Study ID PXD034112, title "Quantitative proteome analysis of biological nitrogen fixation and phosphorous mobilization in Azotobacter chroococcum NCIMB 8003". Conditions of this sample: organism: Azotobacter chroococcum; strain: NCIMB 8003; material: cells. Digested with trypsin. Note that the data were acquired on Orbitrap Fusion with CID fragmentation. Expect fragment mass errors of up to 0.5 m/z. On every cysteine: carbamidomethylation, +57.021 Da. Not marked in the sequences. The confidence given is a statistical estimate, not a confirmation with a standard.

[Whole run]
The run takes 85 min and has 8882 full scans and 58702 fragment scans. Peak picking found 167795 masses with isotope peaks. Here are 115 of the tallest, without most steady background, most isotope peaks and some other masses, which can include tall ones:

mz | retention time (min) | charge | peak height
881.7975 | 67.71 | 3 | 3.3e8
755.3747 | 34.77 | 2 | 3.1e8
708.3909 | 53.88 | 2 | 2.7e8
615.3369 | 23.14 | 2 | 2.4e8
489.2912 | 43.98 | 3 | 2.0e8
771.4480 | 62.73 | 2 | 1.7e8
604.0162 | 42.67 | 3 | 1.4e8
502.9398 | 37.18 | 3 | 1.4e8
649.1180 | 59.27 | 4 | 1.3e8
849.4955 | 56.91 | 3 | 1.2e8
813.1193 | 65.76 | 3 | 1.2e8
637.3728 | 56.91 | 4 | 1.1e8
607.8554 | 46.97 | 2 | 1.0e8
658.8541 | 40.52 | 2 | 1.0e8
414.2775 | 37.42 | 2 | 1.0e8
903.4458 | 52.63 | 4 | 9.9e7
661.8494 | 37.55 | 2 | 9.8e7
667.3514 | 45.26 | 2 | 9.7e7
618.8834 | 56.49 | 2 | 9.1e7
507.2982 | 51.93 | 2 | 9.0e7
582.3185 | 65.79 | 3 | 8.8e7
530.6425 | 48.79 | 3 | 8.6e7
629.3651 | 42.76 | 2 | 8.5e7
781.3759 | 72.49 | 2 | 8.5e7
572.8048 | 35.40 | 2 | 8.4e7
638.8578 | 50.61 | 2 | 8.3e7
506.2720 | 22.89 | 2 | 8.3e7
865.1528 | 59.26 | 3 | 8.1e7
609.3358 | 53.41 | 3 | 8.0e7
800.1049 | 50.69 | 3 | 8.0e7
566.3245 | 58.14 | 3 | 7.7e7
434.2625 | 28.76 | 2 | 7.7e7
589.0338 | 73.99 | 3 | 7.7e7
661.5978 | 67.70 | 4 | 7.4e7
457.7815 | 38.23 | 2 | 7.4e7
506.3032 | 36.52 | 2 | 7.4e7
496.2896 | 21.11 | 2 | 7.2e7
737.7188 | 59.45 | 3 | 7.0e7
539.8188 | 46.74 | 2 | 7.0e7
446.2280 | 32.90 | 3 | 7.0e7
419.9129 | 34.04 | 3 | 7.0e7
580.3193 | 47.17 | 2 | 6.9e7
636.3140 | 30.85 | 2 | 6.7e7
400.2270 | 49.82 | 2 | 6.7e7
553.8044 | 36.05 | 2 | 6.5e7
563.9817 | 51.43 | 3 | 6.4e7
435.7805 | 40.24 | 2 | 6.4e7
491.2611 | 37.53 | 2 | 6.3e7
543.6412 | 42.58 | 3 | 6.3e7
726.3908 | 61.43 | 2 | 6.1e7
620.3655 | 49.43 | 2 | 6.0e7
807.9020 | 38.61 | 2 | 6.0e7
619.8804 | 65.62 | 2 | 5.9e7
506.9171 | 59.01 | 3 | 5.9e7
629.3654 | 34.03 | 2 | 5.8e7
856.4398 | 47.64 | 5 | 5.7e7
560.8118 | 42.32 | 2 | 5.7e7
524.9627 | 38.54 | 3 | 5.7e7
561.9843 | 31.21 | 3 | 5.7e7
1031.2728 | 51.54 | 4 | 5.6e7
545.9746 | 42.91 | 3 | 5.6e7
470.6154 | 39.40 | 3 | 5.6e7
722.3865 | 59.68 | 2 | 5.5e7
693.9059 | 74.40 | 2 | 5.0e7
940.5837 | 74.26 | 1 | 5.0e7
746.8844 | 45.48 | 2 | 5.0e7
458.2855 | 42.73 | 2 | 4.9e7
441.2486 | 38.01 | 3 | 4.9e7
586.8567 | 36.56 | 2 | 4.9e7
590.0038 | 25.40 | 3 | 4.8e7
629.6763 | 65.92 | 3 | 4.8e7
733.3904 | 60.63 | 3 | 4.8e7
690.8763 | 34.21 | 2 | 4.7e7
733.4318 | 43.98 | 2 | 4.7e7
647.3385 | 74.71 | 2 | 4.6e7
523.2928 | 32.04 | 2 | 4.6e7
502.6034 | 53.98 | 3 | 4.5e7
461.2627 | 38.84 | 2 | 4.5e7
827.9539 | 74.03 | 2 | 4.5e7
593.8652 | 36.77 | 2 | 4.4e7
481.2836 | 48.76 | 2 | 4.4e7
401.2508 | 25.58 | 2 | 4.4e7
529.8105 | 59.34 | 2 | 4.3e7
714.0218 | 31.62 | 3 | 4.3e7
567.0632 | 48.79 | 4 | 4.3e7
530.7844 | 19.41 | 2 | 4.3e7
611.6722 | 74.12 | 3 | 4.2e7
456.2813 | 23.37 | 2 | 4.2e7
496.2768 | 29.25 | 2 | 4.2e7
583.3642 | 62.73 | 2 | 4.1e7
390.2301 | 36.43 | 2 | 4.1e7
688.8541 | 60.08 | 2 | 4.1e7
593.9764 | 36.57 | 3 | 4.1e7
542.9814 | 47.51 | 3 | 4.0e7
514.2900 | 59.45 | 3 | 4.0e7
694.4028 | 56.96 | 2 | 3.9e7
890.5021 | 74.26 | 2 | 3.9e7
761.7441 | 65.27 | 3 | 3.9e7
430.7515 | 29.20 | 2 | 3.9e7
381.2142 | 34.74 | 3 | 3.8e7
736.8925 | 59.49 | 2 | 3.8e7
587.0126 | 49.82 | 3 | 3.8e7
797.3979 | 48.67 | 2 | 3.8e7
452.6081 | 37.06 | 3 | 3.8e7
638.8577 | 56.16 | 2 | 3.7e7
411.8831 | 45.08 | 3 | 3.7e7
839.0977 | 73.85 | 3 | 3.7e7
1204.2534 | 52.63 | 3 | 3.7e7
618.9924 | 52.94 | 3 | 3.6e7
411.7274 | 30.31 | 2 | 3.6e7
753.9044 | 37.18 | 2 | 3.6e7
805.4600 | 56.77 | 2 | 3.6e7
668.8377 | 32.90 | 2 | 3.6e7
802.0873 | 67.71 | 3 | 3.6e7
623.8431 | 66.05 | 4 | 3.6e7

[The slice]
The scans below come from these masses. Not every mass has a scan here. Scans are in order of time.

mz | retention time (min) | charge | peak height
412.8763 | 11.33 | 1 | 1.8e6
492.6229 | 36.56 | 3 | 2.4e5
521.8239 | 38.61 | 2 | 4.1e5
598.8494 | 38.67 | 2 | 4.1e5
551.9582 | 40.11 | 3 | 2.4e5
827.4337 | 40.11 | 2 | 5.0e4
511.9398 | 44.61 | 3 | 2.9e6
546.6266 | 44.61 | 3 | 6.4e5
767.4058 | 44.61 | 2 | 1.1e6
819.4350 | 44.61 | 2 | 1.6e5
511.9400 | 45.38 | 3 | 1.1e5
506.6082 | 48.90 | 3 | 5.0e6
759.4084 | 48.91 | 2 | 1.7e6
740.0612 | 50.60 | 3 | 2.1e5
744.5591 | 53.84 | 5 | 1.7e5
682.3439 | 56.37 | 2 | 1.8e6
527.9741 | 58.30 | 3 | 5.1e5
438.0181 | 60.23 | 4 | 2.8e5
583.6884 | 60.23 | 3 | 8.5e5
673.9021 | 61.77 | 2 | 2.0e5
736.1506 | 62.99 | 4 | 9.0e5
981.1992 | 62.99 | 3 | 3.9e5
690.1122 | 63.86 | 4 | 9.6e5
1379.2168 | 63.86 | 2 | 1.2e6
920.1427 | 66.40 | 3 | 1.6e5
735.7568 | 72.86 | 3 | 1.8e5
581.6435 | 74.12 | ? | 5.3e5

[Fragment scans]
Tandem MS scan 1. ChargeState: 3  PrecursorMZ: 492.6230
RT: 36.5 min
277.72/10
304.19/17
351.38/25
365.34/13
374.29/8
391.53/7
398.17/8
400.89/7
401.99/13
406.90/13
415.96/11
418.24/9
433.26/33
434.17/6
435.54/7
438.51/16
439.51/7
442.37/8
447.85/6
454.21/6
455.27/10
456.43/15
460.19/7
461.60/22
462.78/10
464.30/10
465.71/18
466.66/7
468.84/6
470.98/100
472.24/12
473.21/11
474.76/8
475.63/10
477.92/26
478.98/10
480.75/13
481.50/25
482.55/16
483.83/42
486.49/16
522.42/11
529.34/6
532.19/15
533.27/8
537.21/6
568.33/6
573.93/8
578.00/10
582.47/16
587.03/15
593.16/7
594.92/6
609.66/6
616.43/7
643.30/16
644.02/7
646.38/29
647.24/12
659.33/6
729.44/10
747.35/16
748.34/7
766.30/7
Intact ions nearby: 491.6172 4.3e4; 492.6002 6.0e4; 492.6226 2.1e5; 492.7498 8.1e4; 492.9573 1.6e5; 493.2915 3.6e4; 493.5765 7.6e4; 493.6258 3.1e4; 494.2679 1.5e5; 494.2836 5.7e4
Sequences that fit:
- RKIALFTNVEER, probability 99%
Fragment assignments: y3 433.26 | y5 646.38 | y2 304.19 | y6 747.35 | b5 582.47 | b10(2+) 587.03 | y4 532.19 | b6(2+) or y6-H2O(2+) 365.34 | y5 13C 647.24 | b7(2+) 415.96 | b9(2+) 522.42 | b6 729.44 | b10-H2O(2+) 578.00 | y6(2+) 374.29 | y6 13C 748.34 | y3 13C 434.17 | y7(2+) 447.85

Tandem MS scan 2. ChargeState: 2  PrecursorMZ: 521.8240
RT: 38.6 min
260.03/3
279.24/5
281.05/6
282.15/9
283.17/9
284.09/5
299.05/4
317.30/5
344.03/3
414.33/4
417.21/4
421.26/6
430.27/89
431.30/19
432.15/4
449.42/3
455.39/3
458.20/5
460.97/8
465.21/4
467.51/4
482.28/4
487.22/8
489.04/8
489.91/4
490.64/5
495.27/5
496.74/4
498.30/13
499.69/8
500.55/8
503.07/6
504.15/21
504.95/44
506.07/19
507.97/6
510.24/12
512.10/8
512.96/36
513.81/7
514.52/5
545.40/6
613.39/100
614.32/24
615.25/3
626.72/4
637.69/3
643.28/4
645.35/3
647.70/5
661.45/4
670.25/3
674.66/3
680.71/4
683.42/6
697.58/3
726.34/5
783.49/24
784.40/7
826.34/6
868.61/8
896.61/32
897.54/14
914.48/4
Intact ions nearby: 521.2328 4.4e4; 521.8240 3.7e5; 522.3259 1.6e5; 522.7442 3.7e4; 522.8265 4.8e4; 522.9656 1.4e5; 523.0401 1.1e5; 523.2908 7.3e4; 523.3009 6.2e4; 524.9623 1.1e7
Sequences that fit:
- ILRDDLGIK, probability 90%
Fragment assignments: b5 613.39 | y4 430.27 | precursor-H2O(2+) 512.96 | b8 896.61 | b5 13C 614.32 | b7 783.49 | y4 13C 431.30 | b8 13C 897.54 | b4 498.30 | a8 868.61 | b7 13C 784.40 | y5 545.40 | y3 317.30

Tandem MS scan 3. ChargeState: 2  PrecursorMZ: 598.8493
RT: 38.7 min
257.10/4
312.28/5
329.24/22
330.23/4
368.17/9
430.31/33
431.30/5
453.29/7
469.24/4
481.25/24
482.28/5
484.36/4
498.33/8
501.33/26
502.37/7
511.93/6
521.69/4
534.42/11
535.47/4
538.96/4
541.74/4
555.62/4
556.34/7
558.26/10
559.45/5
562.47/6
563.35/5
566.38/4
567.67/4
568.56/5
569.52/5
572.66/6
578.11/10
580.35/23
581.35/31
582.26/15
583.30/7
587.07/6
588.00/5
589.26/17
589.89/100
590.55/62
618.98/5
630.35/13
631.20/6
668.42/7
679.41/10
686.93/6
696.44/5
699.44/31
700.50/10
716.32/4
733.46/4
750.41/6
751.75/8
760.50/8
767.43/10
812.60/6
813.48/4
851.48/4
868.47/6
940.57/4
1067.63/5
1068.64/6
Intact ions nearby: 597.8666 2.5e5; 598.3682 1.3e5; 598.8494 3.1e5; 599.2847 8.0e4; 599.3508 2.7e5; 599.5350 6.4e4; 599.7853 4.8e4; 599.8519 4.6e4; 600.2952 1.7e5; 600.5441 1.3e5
Sequences that fit:
- QGAQIVVATPGR, probability 95%
Fragment assignments: precursor-H2O(2+) 589.89 | y4 430.31 | y7 699.44 | y5 501.33 | b5-NH3 481.25 | b6-NH3 580.35 | y3 329.24 | y7 13C 700.50 | b7-NH3 679.41 | b8 767.43 | b4-NH3 368.17 | b5 498.33 | a7 668.42 | y5 13C 502.37 | y8 812.60 | b8-NH3 750.41 | y11 1068.64 | b9 868.47 | b7 696.44 | y4 13C 431.30 | y3-NH3 312.28 | b5-NH3 13C 482.28 | b9-NH3 851.48 | b3 257.10 | y5-NH3 484.36 | y9 940.57

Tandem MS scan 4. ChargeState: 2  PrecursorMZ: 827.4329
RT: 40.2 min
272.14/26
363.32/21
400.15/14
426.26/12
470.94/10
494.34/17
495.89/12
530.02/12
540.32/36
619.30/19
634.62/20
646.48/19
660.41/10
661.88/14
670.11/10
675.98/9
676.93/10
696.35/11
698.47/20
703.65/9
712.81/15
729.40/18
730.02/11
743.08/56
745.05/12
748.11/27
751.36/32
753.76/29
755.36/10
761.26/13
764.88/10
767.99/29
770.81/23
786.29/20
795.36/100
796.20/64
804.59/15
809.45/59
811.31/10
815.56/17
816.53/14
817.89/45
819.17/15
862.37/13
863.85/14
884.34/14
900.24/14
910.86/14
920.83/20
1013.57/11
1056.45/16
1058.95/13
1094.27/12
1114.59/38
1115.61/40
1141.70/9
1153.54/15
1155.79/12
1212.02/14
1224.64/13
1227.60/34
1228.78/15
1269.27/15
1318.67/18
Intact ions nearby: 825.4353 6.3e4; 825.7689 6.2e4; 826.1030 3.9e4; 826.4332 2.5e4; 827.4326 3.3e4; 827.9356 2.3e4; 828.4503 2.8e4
Sequences that fit:
- AM(ox)AHITGGGLTENIPR, probability 90%
Fragment assignments: y11 1114.59 | b5 540.32 | y12 1227.60 | y2 or b3-H2O 272.14 | b7 698.47 | y6 729.40 | y12 13C 1228.78 | y10 1013.57 | b8 755.36

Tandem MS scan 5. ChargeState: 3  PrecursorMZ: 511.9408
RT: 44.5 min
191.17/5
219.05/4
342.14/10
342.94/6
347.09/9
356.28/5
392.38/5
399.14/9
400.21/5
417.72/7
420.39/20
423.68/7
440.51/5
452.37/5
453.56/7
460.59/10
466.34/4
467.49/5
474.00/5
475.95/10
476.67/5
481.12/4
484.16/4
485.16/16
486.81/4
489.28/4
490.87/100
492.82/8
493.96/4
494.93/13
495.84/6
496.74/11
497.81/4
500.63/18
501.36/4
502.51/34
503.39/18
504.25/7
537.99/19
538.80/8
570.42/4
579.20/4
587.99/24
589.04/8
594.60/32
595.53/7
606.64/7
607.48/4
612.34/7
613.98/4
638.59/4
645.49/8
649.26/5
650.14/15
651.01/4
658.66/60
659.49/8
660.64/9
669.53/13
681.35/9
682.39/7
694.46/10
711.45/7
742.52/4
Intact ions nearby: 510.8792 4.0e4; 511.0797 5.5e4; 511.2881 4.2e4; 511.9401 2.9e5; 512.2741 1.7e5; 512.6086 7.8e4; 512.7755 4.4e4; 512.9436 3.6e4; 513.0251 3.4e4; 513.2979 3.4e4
Sequences that fit:
- M(ox)AQLAGYTAVISHR, probability 95%
Fragment assignments: y12(2+) 658.66 | y9(2+) 502.51 | y11(2+) 594.60 | y10(2+) 537.99 | y3 399.14 | b3 347.09 | b2 219.05

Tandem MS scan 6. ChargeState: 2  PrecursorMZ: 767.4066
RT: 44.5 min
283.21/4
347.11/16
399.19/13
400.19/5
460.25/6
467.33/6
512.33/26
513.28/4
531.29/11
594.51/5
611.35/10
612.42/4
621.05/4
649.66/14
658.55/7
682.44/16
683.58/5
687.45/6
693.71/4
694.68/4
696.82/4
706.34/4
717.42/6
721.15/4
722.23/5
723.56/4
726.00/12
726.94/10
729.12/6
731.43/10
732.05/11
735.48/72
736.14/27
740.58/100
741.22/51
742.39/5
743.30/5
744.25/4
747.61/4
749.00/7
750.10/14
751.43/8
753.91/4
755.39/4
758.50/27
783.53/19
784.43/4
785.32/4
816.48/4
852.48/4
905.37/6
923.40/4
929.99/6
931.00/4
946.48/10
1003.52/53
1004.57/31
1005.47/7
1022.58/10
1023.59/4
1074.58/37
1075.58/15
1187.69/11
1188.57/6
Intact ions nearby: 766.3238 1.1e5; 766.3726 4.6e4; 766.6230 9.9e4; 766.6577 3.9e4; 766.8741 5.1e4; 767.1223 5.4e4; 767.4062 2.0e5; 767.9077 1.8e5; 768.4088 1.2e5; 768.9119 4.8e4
The same neutral mass as scan 5, in a different charge state and at about the same time. Shared peaks include that scan's b3, y3 and y12(2+).
Sequences that fit:
- M(ox)AQLAGYTAVISHR, probability 99%
Fragment assignments: y9 1003.52 | y10 1074.58 | y9 13C 1004.57 | precursor-H2O(2+) 758.50 | y4 512.33 | y7 783.53 | b3 347.11 | y6 682.44 | y10 13C 1075.58 | y3 399.19 | y11 1187.69 | b5 531.29 | y8 946.48 | y5 611.35 | b10 1022.58 | b7 751.43 | y12(2+) 658.55 | b9-H2O 905.37 | b4 460.25 | y11 13C 1188.57 | y6 13C 683.58 | y5 13C 612.42 | b9 923.40 | b10 13C 1023.59 | b8 852.48 | y7 13C 784.43

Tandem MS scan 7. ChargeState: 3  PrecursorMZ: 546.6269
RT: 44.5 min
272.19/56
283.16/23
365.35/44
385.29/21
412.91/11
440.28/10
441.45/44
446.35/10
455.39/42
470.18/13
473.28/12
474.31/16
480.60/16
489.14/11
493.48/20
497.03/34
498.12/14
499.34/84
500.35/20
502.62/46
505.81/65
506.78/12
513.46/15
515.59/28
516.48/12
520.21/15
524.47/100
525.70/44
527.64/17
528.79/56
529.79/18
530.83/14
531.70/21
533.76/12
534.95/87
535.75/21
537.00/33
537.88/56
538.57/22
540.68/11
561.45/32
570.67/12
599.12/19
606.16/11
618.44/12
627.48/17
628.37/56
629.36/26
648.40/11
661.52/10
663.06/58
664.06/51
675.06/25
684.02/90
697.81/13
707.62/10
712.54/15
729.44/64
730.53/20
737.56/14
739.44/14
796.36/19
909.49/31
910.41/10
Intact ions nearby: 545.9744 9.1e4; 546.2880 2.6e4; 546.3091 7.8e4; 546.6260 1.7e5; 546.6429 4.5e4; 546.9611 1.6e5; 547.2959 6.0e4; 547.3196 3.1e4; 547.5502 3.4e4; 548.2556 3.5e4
Sequences that fit:
- AMAHITGGGLTENIPR, probability 99%
Fragment assignments: b14(2+) 684.02 | y4 499.34 | b11(2+) 505.81 | y6 729.44 | y5 628.37 | y2 272.19 | y6(2+) 365.35 | b10(2+) 455.39 | b10 909.49 | y5 13C 629.36 | y3 385.29 | y6 13C 730.53 | y4 13C 500.35 | b9 796.36 | b13(2+) 627.48 | b8 739.44 | b13-H2O(2+) 618.44 | precursor-H2O(3+) 540.68 | b10 13C 910.41

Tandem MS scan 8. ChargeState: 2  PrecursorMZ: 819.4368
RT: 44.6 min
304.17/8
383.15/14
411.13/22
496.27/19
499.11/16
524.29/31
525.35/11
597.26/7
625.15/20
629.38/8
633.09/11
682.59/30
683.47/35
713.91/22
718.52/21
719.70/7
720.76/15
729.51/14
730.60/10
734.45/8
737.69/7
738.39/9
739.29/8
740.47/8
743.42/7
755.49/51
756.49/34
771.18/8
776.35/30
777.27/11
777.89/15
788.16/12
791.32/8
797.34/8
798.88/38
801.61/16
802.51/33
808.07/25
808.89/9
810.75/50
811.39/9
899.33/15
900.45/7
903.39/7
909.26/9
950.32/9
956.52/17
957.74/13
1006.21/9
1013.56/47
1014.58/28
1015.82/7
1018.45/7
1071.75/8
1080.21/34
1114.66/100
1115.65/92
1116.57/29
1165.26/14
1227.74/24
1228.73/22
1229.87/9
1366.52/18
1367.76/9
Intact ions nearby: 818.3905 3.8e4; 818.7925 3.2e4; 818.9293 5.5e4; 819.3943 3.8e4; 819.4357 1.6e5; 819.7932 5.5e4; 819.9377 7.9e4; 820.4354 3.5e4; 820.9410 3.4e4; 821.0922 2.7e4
Against scan 4, the neutral mass is about 15.99 Da lighter. Recurring here: scan 4's y6, y10, y11 and y12. Moved by the same mass: scan 4's b5 to 524.29.
Sequences that fit:
- AMAHITGGGLTENIPR, probability 99%
Fragment assignments: y11 1114.66 | precursor-H2O(2+) 810.75 | y10 1013.56 | b5 524.29 | y10 13C 1014.58 | y12 1227.74 | b4 411.13 | y12 13C 1228.73 | y14(2+) 718.52 | b6 625.15 | a5 496.27 | b14 1366.52 | y9 956.52 | y4 499.11 | y8 899.33 | a4 383.15 | y6 729.51 | b5 13C 525.35 | y8 13C 900.45 | a6 597.26

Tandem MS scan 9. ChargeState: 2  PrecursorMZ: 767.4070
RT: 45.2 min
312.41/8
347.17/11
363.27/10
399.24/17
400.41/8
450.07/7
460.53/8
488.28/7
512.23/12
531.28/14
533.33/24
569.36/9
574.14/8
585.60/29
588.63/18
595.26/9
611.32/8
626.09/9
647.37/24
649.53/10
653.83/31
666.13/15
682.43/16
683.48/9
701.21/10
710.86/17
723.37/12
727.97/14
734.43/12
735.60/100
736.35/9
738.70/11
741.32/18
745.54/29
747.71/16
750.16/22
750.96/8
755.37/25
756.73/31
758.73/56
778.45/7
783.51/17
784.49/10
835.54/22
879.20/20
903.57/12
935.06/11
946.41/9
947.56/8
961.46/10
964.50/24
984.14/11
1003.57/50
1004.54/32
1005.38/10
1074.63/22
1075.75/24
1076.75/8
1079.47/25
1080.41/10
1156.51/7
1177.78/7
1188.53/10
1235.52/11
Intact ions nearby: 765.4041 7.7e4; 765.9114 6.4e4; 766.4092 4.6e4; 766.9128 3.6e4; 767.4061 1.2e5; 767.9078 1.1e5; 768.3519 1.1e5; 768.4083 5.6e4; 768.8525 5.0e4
The same precursor as scan 6. Shared peaks include scan 6's y3, y4, y5, y6, y7, y8, y9 and y10.
Sequences that fit:
- M(ox)AQLAGYTAVISHR, probability 99%
Fragment assignments: precursor-H2O(2+) 758.73 | y9 1003.57 | y9 13C 1004.54 | y10 1074.63 | y3 399.24 | y7 783.51 | y6 682.43 | b5 531.28 | y4 512.23 | a7 723.37 | b7-NH3 734.43 | b3 347.17 | y7 13C 784.49 | y8 946.41 | y6 13C 683.48 | y5 611.32

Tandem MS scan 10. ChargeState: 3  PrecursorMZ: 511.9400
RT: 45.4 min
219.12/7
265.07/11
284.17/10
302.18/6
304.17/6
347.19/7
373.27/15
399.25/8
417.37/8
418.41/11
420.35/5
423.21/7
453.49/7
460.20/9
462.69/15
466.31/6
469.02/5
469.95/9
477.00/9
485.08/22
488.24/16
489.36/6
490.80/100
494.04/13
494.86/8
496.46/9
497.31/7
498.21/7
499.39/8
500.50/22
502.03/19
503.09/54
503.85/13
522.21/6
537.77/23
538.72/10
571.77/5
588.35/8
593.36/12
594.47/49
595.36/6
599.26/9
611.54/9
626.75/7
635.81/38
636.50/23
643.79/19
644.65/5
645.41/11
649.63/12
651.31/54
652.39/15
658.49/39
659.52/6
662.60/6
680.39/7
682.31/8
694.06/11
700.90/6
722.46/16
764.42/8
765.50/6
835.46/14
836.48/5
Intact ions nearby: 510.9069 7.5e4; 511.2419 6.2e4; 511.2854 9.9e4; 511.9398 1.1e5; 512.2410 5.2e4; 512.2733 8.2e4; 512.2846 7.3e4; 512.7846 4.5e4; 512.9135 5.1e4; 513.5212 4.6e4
Same neutral mass as scan 6, at another charge. Shared peaks include scan 6's b3, b4, y3, y5, y6 and y12(2+).
Sequences that fit:
- M(ox)AQLAGYTAVISHR, probability 99%
Fragment assignments: b10-H2O(2+) 503.09 | y11(2+) 594.47 | y12(2+) 658.49 | y10(2+) 537.77 | y5-H2O 593.36 | y13(2+) 694.06 | b4 460.20 | y5 611.54 | y3 399.25 | b6 588.35 | y6 682.31 | b2 219.12 | b13(2+) 680.39 | b3 347.19

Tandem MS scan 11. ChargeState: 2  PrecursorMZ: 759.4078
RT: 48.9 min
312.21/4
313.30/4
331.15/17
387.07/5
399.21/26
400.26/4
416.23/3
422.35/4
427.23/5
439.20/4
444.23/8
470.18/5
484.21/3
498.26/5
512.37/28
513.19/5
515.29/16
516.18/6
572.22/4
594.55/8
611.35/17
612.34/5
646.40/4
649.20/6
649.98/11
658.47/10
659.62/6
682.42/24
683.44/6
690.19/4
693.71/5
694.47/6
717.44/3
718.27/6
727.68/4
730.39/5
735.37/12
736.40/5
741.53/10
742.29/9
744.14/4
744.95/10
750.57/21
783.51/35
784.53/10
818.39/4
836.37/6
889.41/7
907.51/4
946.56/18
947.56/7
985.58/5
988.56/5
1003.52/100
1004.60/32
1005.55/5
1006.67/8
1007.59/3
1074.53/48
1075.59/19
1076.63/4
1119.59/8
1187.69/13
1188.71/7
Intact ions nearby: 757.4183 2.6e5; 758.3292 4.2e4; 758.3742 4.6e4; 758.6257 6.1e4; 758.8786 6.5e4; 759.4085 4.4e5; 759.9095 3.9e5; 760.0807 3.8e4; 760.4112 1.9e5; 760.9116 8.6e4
Compared with scan 10, this peptide measures about 16.00 Da lighter. Recurring here: that scan's y3, y5, y6, y11(2+) and y12(2+). Moved by the same mass: scan 10's b3 to 331.15, b4 to 444.23, b6 to 572.22.
Sequences that fit:
- MAQLAGYTAVISHR, probability 99%
Fragment assignments: y9 1003.52 | y10 1074.53 | y7 783.51 | y9 13C 1004.60 | y4 512.37 | y3 399.21 | y6 682.42 | precursor-H2O(2+) 750.57 | y10 13C 1075.59 | y8 946.56 | b3 331.15 | y5 611.35 | b5 515.29 | y11 1187.69 | b7 735.37 | y12(2+) 658.47 | y7 13C 784.53 | y11(2+) 594.55 | b11 1119.59 | b4 444.23 | b10 1006.67 | y8 13C 947.56 | b9-H2O 889.41 | b5 13C 516.18 | b7-NH3 718.27 | b8 836.37 | y6 13C 683.44 | b10-H2O 988.56 | y9-H2O 985.58 | b7 13C 736.40 | y5 13C 612.34 | y4 13C 513.19 | b5-NH3 498.26 | b4-NH3 427.23 | y3 13C 400.26 | b3-H2O 313.30 | y2 312.21 | b8-H2O 818.39 | b9 907.51 | b6 572.22 | a4 416.23 | b7-H2O 717.44 | b10 13C 1007.59

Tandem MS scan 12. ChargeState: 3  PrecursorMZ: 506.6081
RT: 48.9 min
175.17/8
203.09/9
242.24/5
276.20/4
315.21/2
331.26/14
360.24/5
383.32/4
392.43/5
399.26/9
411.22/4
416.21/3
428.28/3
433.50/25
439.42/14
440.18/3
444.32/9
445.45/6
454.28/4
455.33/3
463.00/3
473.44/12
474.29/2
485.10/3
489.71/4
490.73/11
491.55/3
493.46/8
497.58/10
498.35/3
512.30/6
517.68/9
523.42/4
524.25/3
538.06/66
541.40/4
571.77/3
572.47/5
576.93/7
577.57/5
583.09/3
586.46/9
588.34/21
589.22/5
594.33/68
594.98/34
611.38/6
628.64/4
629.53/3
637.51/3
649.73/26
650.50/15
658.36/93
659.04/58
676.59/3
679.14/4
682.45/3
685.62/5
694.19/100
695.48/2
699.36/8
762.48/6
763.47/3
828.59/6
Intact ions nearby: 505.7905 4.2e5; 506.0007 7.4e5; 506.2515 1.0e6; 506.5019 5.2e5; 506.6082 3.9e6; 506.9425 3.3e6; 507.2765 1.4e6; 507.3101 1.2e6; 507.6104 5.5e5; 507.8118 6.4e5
Same neutral mass as scan 11, at another charge and at about the same time. Recurring here: scan 11's b4, b6, y3, y4, y5, y6, y11(2+) and y12(2+).
Sequences that fit:
- MAQLAGYTAVISHR, probability 99%
Fragment assignments: y13(2+) 694.19 | y12(2+) 658.36 | y11(2+) 594.33 | y10(2+) 538.06 | y12(3+) 439.42 | b3 331.26 | b2 203.09 | y3 399.26 | b4 444.32 | y9-H2O(2+) 493.46 | y4 512.30 | y5 611.38 | b6 572.47 | y7(2+) 392.43 | b9(2+) 454.28 | y6 682.45

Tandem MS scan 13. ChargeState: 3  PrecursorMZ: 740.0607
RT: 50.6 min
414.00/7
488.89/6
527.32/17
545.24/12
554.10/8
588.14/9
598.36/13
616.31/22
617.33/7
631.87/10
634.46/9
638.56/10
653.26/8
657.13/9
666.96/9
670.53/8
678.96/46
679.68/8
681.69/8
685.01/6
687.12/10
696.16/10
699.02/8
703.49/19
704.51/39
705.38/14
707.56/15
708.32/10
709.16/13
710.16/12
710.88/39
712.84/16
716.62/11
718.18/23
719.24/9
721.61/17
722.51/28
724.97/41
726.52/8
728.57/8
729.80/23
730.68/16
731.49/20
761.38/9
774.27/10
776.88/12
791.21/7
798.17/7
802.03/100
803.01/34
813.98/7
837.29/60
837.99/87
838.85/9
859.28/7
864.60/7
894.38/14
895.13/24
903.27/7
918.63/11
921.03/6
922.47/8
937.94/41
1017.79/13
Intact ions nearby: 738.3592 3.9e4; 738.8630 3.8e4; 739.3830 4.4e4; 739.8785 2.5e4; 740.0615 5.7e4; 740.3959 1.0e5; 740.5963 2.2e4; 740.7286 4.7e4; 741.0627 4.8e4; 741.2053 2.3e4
Sequences that fit:
- ALCSLAGPLVSTSANPAGHPAAR, probability 90%
Fragment assignments: y17(2+) 802.03 | y18(2+) 837.29 | y21(3+) 678.96 | y15(2+) 724.97 | y20(2+) 937.94 | b6 616.31 | y21(2+) 1017.79 | b6-H2O 598.36 | b5 545.24 | b19(2+) 903.27 | b6 13C 617.33

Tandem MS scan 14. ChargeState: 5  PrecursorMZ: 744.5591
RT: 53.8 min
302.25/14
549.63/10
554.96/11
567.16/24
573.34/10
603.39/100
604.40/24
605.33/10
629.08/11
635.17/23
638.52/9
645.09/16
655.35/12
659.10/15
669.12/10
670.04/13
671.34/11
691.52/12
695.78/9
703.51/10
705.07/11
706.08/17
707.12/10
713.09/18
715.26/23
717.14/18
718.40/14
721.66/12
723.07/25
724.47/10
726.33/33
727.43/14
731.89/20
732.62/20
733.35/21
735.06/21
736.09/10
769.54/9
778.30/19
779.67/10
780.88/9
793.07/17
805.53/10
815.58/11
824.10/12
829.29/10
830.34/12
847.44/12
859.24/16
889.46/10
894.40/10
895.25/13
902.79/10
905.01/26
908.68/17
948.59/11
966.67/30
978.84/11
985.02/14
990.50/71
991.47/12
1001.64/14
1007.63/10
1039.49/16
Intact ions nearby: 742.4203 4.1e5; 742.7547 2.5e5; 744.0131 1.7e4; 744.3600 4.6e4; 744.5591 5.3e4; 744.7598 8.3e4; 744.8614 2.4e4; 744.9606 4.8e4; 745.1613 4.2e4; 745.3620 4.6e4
Sequences that fit:
- YRLPEVTCKPDAQSAADCTGRYGNQEFPMSIR via the M+1 peak, probability 40%
- YRLPEVTCKPDAQSAADCTGRYGN(deam)QEFPMSIR, probability 30%
- YRLPEVTCKPDAQSAADCTGRYGNQ(deam)EFPMSIR, probability 10%
Fragment assignments under the best match: y5 603.39 | b26(3+) or y8-NH3 990.50 | y5 13C 604.40 | b7 859.24 | b5 659.10 | b16(2+) 894.40

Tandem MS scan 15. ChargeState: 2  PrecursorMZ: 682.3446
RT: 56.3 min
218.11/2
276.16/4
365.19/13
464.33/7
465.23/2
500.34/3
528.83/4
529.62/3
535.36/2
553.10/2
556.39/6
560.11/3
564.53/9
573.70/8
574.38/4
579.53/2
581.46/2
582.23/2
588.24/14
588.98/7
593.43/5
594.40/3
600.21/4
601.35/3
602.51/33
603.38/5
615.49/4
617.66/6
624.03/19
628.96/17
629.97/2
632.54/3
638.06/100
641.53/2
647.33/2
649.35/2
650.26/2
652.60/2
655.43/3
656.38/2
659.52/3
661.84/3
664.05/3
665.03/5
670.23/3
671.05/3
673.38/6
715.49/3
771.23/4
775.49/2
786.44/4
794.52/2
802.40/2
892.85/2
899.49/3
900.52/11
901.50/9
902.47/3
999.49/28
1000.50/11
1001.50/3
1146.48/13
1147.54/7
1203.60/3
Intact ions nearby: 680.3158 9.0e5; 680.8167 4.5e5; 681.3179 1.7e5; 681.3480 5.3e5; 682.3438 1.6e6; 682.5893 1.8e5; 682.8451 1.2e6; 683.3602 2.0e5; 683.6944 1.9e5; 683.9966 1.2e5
Sequences that fit:
- AYQAHLSEVFGAA, probability 99%
Fragment assignments: b12(2+) or y12-H2O(2+) 638.06 | b11(2+) 602.51 | b9 999.49 | b12-H2O(2+) 628.96 | y4 365.19 | b10 1146.48 | b9 13C 1000.50 | b8 900.52 | b10(2+) 573.70 | y5 464.33 | b10 13C 1147.54 | b11 1203.60 | y5 13C 465.23 | y3 218.11 | y8-H2O 775.49

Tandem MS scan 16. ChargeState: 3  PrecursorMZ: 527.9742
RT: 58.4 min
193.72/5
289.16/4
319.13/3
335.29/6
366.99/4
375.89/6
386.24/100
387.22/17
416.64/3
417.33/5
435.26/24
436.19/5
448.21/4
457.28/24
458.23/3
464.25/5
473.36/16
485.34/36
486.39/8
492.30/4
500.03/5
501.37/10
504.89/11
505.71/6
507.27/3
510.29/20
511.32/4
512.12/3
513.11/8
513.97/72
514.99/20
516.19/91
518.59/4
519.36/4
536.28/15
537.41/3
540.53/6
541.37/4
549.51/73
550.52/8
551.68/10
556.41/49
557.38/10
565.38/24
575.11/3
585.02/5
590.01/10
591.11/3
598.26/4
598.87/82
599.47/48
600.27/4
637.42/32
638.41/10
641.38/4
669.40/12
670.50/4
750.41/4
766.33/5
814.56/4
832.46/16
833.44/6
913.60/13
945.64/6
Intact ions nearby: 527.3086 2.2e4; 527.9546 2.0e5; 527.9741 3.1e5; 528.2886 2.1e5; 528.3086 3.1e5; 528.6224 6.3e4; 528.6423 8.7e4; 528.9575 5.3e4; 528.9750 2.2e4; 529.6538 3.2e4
Sequences that fit:
- QVRPGDLFLAVPGGR, probability 99%
Fragment assignments: y4 386.24 | b11(2+) 598.87 | b10(2+) 549.51 | b9(2+) 513.97 | y6 556.41 | y5 485.34 | b8(2+) 457.28 | y4 13C 387.22 | b8 913.60 | y7 669.40 | b9-H2O(2+) 504.89 | b11-H2O(2+) 590.01 | y11(2+) 551.68 | y6 13C 557.38 | y5 13C 486.39 | y7(2+) 335.29 | y4(2+) 193.72 | y7 13C 670.50 | y3 289.16

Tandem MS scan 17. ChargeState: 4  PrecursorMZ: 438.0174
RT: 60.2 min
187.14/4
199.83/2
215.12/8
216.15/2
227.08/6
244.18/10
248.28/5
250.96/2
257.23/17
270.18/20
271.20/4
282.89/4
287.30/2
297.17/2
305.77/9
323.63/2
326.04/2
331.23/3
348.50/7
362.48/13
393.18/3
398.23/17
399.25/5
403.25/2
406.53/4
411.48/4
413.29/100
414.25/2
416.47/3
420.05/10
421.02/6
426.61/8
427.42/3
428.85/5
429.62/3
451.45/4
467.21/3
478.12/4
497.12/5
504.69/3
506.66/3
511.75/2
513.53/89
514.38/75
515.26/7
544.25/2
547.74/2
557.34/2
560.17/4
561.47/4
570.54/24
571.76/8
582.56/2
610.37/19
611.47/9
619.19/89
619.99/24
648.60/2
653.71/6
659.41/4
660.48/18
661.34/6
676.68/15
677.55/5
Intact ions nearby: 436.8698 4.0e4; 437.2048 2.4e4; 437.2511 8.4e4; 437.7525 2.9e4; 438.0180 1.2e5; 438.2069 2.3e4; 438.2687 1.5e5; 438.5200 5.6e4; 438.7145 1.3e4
Sequences that fit:
- RLQDPLAELVKIEPK, probability 98%
Fragment assignments: y11(3+) or y7(2+) 413.29 | y11(2+) 619.19 | y10(2+) 570.54 | b2 270.18 | b5 610.37 | b4(2+) 257.23 | b3 398.23 | y12(2+) 676.68 | b6(2+) 362.48 | y2 244.18 | b5 13C 611.47 | b5(2+) 305.77 | b3 13C 399.25

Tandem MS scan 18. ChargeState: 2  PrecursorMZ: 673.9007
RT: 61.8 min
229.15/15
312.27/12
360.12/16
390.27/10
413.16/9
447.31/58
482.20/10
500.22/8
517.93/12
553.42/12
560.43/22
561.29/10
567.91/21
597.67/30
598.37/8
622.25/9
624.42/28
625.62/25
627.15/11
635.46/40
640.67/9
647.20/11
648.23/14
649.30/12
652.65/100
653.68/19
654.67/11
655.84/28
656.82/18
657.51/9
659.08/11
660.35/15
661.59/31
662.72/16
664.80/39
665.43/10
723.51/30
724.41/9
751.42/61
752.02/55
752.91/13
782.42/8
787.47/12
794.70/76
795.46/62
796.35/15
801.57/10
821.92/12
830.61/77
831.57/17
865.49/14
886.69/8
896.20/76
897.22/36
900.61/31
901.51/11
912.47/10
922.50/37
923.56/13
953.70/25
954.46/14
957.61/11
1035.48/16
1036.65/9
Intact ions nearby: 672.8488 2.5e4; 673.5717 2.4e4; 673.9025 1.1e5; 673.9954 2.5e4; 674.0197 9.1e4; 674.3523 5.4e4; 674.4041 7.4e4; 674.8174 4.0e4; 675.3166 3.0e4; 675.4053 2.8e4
Sequences that fit:
- LVVLGAAYLGNTR, probability 99%
Fragment assignments: y4 447.31 | precursor-H2O(2+) 664.80 | y9 922.50 | b9 900.61 | y6 723.51 | b7 624.42 | y5 560.43 | y11(2+) 567.91 | y10 1035.48 | y8 865.49 | y9 13C 923.56 | b8 787.47 | b6 553.42 | b3 312.27 | b9 13C 901.51 | b10 957.61 | y3 390.27 | y5 13C 561.29 | y10 13C 1036.65 | y6 13C 724.41

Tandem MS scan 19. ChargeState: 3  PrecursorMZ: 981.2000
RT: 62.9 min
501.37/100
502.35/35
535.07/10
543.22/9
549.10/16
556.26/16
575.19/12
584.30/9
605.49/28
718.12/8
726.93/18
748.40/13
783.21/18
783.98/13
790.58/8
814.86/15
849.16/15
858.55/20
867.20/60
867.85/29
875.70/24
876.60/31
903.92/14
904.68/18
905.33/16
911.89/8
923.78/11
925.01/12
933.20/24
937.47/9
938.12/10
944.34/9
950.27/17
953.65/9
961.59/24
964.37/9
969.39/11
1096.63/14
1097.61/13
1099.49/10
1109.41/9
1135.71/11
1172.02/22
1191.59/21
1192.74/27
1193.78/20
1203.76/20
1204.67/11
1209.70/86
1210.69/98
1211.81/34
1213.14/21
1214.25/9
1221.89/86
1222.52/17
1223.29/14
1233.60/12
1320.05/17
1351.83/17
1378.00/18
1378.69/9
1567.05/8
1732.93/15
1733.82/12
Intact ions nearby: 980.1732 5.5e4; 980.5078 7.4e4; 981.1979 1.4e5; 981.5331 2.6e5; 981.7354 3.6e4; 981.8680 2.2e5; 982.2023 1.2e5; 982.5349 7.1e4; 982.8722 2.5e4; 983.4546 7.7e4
Sequences that fit:
- IKNDLAARDVIPEEWGGTTQFVPVSAK, probability 90%
Fragment assignments: y5 501.37 | b11 1209.70 | y16(2+) 867.20 | y5 13C 502.35 | b11(2+) 605.49 | b11-NH3 1192.74 | b17(2+) 933.20 | y8 875.70 | b21(2+) 1172.02 | y12 1191.59 | b11-NH3 13C 1193.78 | b16(2+) 904.68 | b14(2+) 783.21 | b10(2+) 549.10 | y16 1732.93 | b10 1096.63 | y16 13C 1733.82 | y17(2+) 923.78 | b5 584.30

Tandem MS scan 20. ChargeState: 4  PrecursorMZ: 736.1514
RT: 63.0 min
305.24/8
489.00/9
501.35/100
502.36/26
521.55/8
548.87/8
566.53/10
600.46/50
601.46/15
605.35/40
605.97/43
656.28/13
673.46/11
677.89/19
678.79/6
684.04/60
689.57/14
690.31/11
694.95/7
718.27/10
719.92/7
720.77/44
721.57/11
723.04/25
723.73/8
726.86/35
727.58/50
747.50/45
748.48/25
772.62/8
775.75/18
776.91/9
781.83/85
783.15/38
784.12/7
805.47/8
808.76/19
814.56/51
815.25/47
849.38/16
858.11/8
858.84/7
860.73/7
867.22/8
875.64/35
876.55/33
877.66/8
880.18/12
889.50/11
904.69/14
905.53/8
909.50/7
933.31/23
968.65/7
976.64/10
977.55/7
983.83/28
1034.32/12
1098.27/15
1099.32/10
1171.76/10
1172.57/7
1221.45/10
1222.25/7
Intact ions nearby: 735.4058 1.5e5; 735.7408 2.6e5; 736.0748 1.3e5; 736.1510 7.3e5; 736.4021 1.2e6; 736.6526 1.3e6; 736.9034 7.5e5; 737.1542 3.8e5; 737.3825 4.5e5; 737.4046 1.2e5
The same neutral mass as scan 19, at another charge and at about the same time. Shared peaks include that scan's b10(2+), b11(2+), b14(2+), b16(2+), b17(2+), b21(2+), y5 and y8.
Sequences that fit:
- IKNDLAARDVIPEEWGGTTQFVPVSAK, probability 99%
Fragment assignments: y5 501.35 | b21(3+) 781.83 | b22(3+) 814.56 | y6 600.46 | y7 747.50 | b11(2+) 605.35 | b14(2+) 783.15 | y8 875.64 | b18(2+) 983.83 | y5 13C 502.36 | y7 13C 748.48 | b17(2+) 933.31 | b20(2+) 1098.27 | y6 13C 601.46 | y13(2+) 689.57 | b16(2+) 904.69 | b18(3+) 656.28 | b19(2+) 1034.32 | b24(3+) 880.18 | b22(2+) 1221.45 | y9 976.64 | b21(2+) 1171.76 | y9(2+) 489.00 | y16-H2O(2+) 858.11 | b10(2+) 548.87 | y16(2+) or b15-H2O(2+) 867.22 | y3 305.24 | y9 13C 977.55

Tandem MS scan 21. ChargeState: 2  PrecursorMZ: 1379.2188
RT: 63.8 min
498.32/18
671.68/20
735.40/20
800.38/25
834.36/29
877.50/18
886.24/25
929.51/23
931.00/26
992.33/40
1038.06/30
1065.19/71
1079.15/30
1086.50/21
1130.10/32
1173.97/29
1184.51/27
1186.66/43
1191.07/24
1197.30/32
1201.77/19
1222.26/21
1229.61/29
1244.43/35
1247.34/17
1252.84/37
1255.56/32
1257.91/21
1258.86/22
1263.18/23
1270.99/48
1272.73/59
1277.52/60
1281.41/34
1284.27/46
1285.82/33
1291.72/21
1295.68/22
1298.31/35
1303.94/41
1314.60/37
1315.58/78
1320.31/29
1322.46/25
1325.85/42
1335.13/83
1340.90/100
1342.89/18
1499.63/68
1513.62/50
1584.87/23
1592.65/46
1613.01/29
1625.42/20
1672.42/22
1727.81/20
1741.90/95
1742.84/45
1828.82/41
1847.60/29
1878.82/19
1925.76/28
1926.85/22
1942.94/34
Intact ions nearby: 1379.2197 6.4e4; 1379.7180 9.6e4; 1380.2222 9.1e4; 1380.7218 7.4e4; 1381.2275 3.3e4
Sequences that fit:
- SVLEAENSAEREALLESLQEGQQVK, probability 90%
Fragment assignments: b16 1741.90 | b12 1315.58 | y19(2+) 1065.19 | b14 1499.63 | b16 13C 1742.84 | b11 1186.66 | b17 1828.82 | y22(2+) 1229.61 | b15 1613.01 | y8 929.51 | a15 1584.87 | y11 1258.86 | y15 1727.81

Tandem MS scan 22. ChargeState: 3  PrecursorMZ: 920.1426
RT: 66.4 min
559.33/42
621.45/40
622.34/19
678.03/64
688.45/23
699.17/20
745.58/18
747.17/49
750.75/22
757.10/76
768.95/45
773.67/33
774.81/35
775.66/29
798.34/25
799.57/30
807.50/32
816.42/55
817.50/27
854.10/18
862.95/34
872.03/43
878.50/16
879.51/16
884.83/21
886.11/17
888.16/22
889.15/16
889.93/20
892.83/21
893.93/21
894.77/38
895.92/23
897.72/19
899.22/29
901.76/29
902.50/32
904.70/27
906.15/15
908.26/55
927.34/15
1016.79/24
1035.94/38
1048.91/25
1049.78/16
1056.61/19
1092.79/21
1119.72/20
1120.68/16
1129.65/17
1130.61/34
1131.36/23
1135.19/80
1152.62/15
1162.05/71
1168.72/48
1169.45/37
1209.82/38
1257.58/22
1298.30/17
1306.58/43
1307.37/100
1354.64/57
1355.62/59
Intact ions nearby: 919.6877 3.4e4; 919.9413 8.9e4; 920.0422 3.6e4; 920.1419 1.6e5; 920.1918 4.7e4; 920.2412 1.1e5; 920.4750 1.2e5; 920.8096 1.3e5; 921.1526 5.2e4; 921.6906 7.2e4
Sequences that fit:
- SVLEAEN(deam)SAEREALLESLQEGQQVK, probability 60%
Fragment assignments: y7 816.42 | b24(2+) 1306.58 | b16(2+) 872.03 | y5 559.33 | b19(2+) 1035.94 | b9 902.50 | b15(2+) 807.50 | y7 13C 817.50 | y7-H2O or b15-H2O(2+) 798.34 | y9 1016.79 | y6 688.45 | b23(2+) 1257.58 | b14(2+) 750.75

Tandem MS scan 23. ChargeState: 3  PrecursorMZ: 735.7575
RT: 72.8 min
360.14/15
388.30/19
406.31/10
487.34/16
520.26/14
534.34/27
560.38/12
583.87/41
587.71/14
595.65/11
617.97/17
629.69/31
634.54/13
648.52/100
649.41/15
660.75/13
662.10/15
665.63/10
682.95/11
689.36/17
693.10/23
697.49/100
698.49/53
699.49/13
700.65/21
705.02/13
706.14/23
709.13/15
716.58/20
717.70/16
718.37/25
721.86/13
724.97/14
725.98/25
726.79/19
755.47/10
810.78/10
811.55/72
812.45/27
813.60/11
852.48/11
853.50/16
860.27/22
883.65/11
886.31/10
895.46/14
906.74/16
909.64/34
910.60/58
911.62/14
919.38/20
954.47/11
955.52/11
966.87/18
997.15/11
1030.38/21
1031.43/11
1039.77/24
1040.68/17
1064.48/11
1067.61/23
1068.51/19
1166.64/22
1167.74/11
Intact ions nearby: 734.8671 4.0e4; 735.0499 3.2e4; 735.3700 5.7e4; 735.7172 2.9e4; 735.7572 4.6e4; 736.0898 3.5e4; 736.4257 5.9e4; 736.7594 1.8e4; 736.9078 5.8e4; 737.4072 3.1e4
Sequences that fit:
- LFQEHDLALVEVNPLVIQK, probability 99%
Fragment assignments: y6 697.49 | b11(2+) 648.52 | y7 811.55 | y8 910.60 | y6 13C 698.49 | b10(2+) 583.87 | y7 13C 812.45 | b9(2+) 534.34 | b9 1067.61 | b10 1166.64 | b15(2+) 860.27 | b18(2+) 1030.38 | b9 13C 1068.51 | y3 388.30 | y4 487.34 | y12(2+) 662.10 | y8 13C 911.62 | y9(2+) 520.26 | b8 954.47 | b10 13C 1167.74 | y7(2+) 406.31

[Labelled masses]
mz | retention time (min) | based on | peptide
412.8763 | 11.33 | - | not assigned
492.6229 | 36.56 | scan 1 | RKIALFTNVEER
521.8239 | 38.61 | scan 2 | ILRDDLGIK
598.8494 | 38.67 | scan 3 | QGAQIVVATPGR
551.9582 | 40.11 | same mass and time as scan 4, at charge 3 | AM(ox)AHITGGGLTENIPR
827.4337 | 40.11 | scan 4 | AM(ox)AHITGGGLTENIPR
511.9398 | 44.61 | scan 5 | M(ox)AQLAGYTAVISHR
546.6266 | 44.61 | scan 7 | AMAHITGGGLTENIPR
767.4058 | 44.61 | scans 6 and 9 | M(ox)AQLAGYTAVISHR
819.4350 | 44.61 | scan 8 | AMAHITGGGLTENIPR
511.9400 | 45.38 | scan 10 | M(ox)AQLAGYTAVISHR
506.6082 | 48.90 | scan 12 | MAQLAGYTAVISHR
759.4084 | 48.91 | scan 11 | MAQLAGYTAVISHR
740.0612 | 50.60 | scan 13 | ALCSLAGPLVSTSANPAGHPAAR
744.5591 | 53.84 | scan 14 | YRLPEVTCKPDAQSAADCTGRYGNQEFPMSIR via the M+1 peak (modification uncertain)
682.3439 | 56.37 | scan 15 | AYQAHLSEVFGAA
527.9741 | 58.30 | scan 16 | QVRPGDLFLAVPGGR
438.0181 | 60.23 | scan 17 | RLQDPLAELVKIEPK
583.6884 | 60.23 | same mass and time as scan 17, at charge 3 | RLQDPLAELVKIEPK
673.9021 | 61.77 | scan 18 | LVVLGAAYLGNTR
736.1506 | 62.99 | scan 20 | IKNDLAARDVIPEEWGGTTQFVPVSAK
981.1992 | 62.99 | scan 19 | IKNDLAARDVIPEEWGGTTQFVPVSAK
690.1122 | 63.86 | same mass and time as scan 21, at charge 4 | SVLEAENSAEREALLESLQEGQQVK
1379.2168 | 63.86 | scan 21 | SVLEAENSAEREALLESLQEGQQVK
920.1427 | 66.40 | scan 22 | SVLEAEN(deam)SAEREALLESLQEGQQVK (uncertain)
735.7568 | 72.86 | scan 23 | LFQEHDLALVEVNPLVIQK
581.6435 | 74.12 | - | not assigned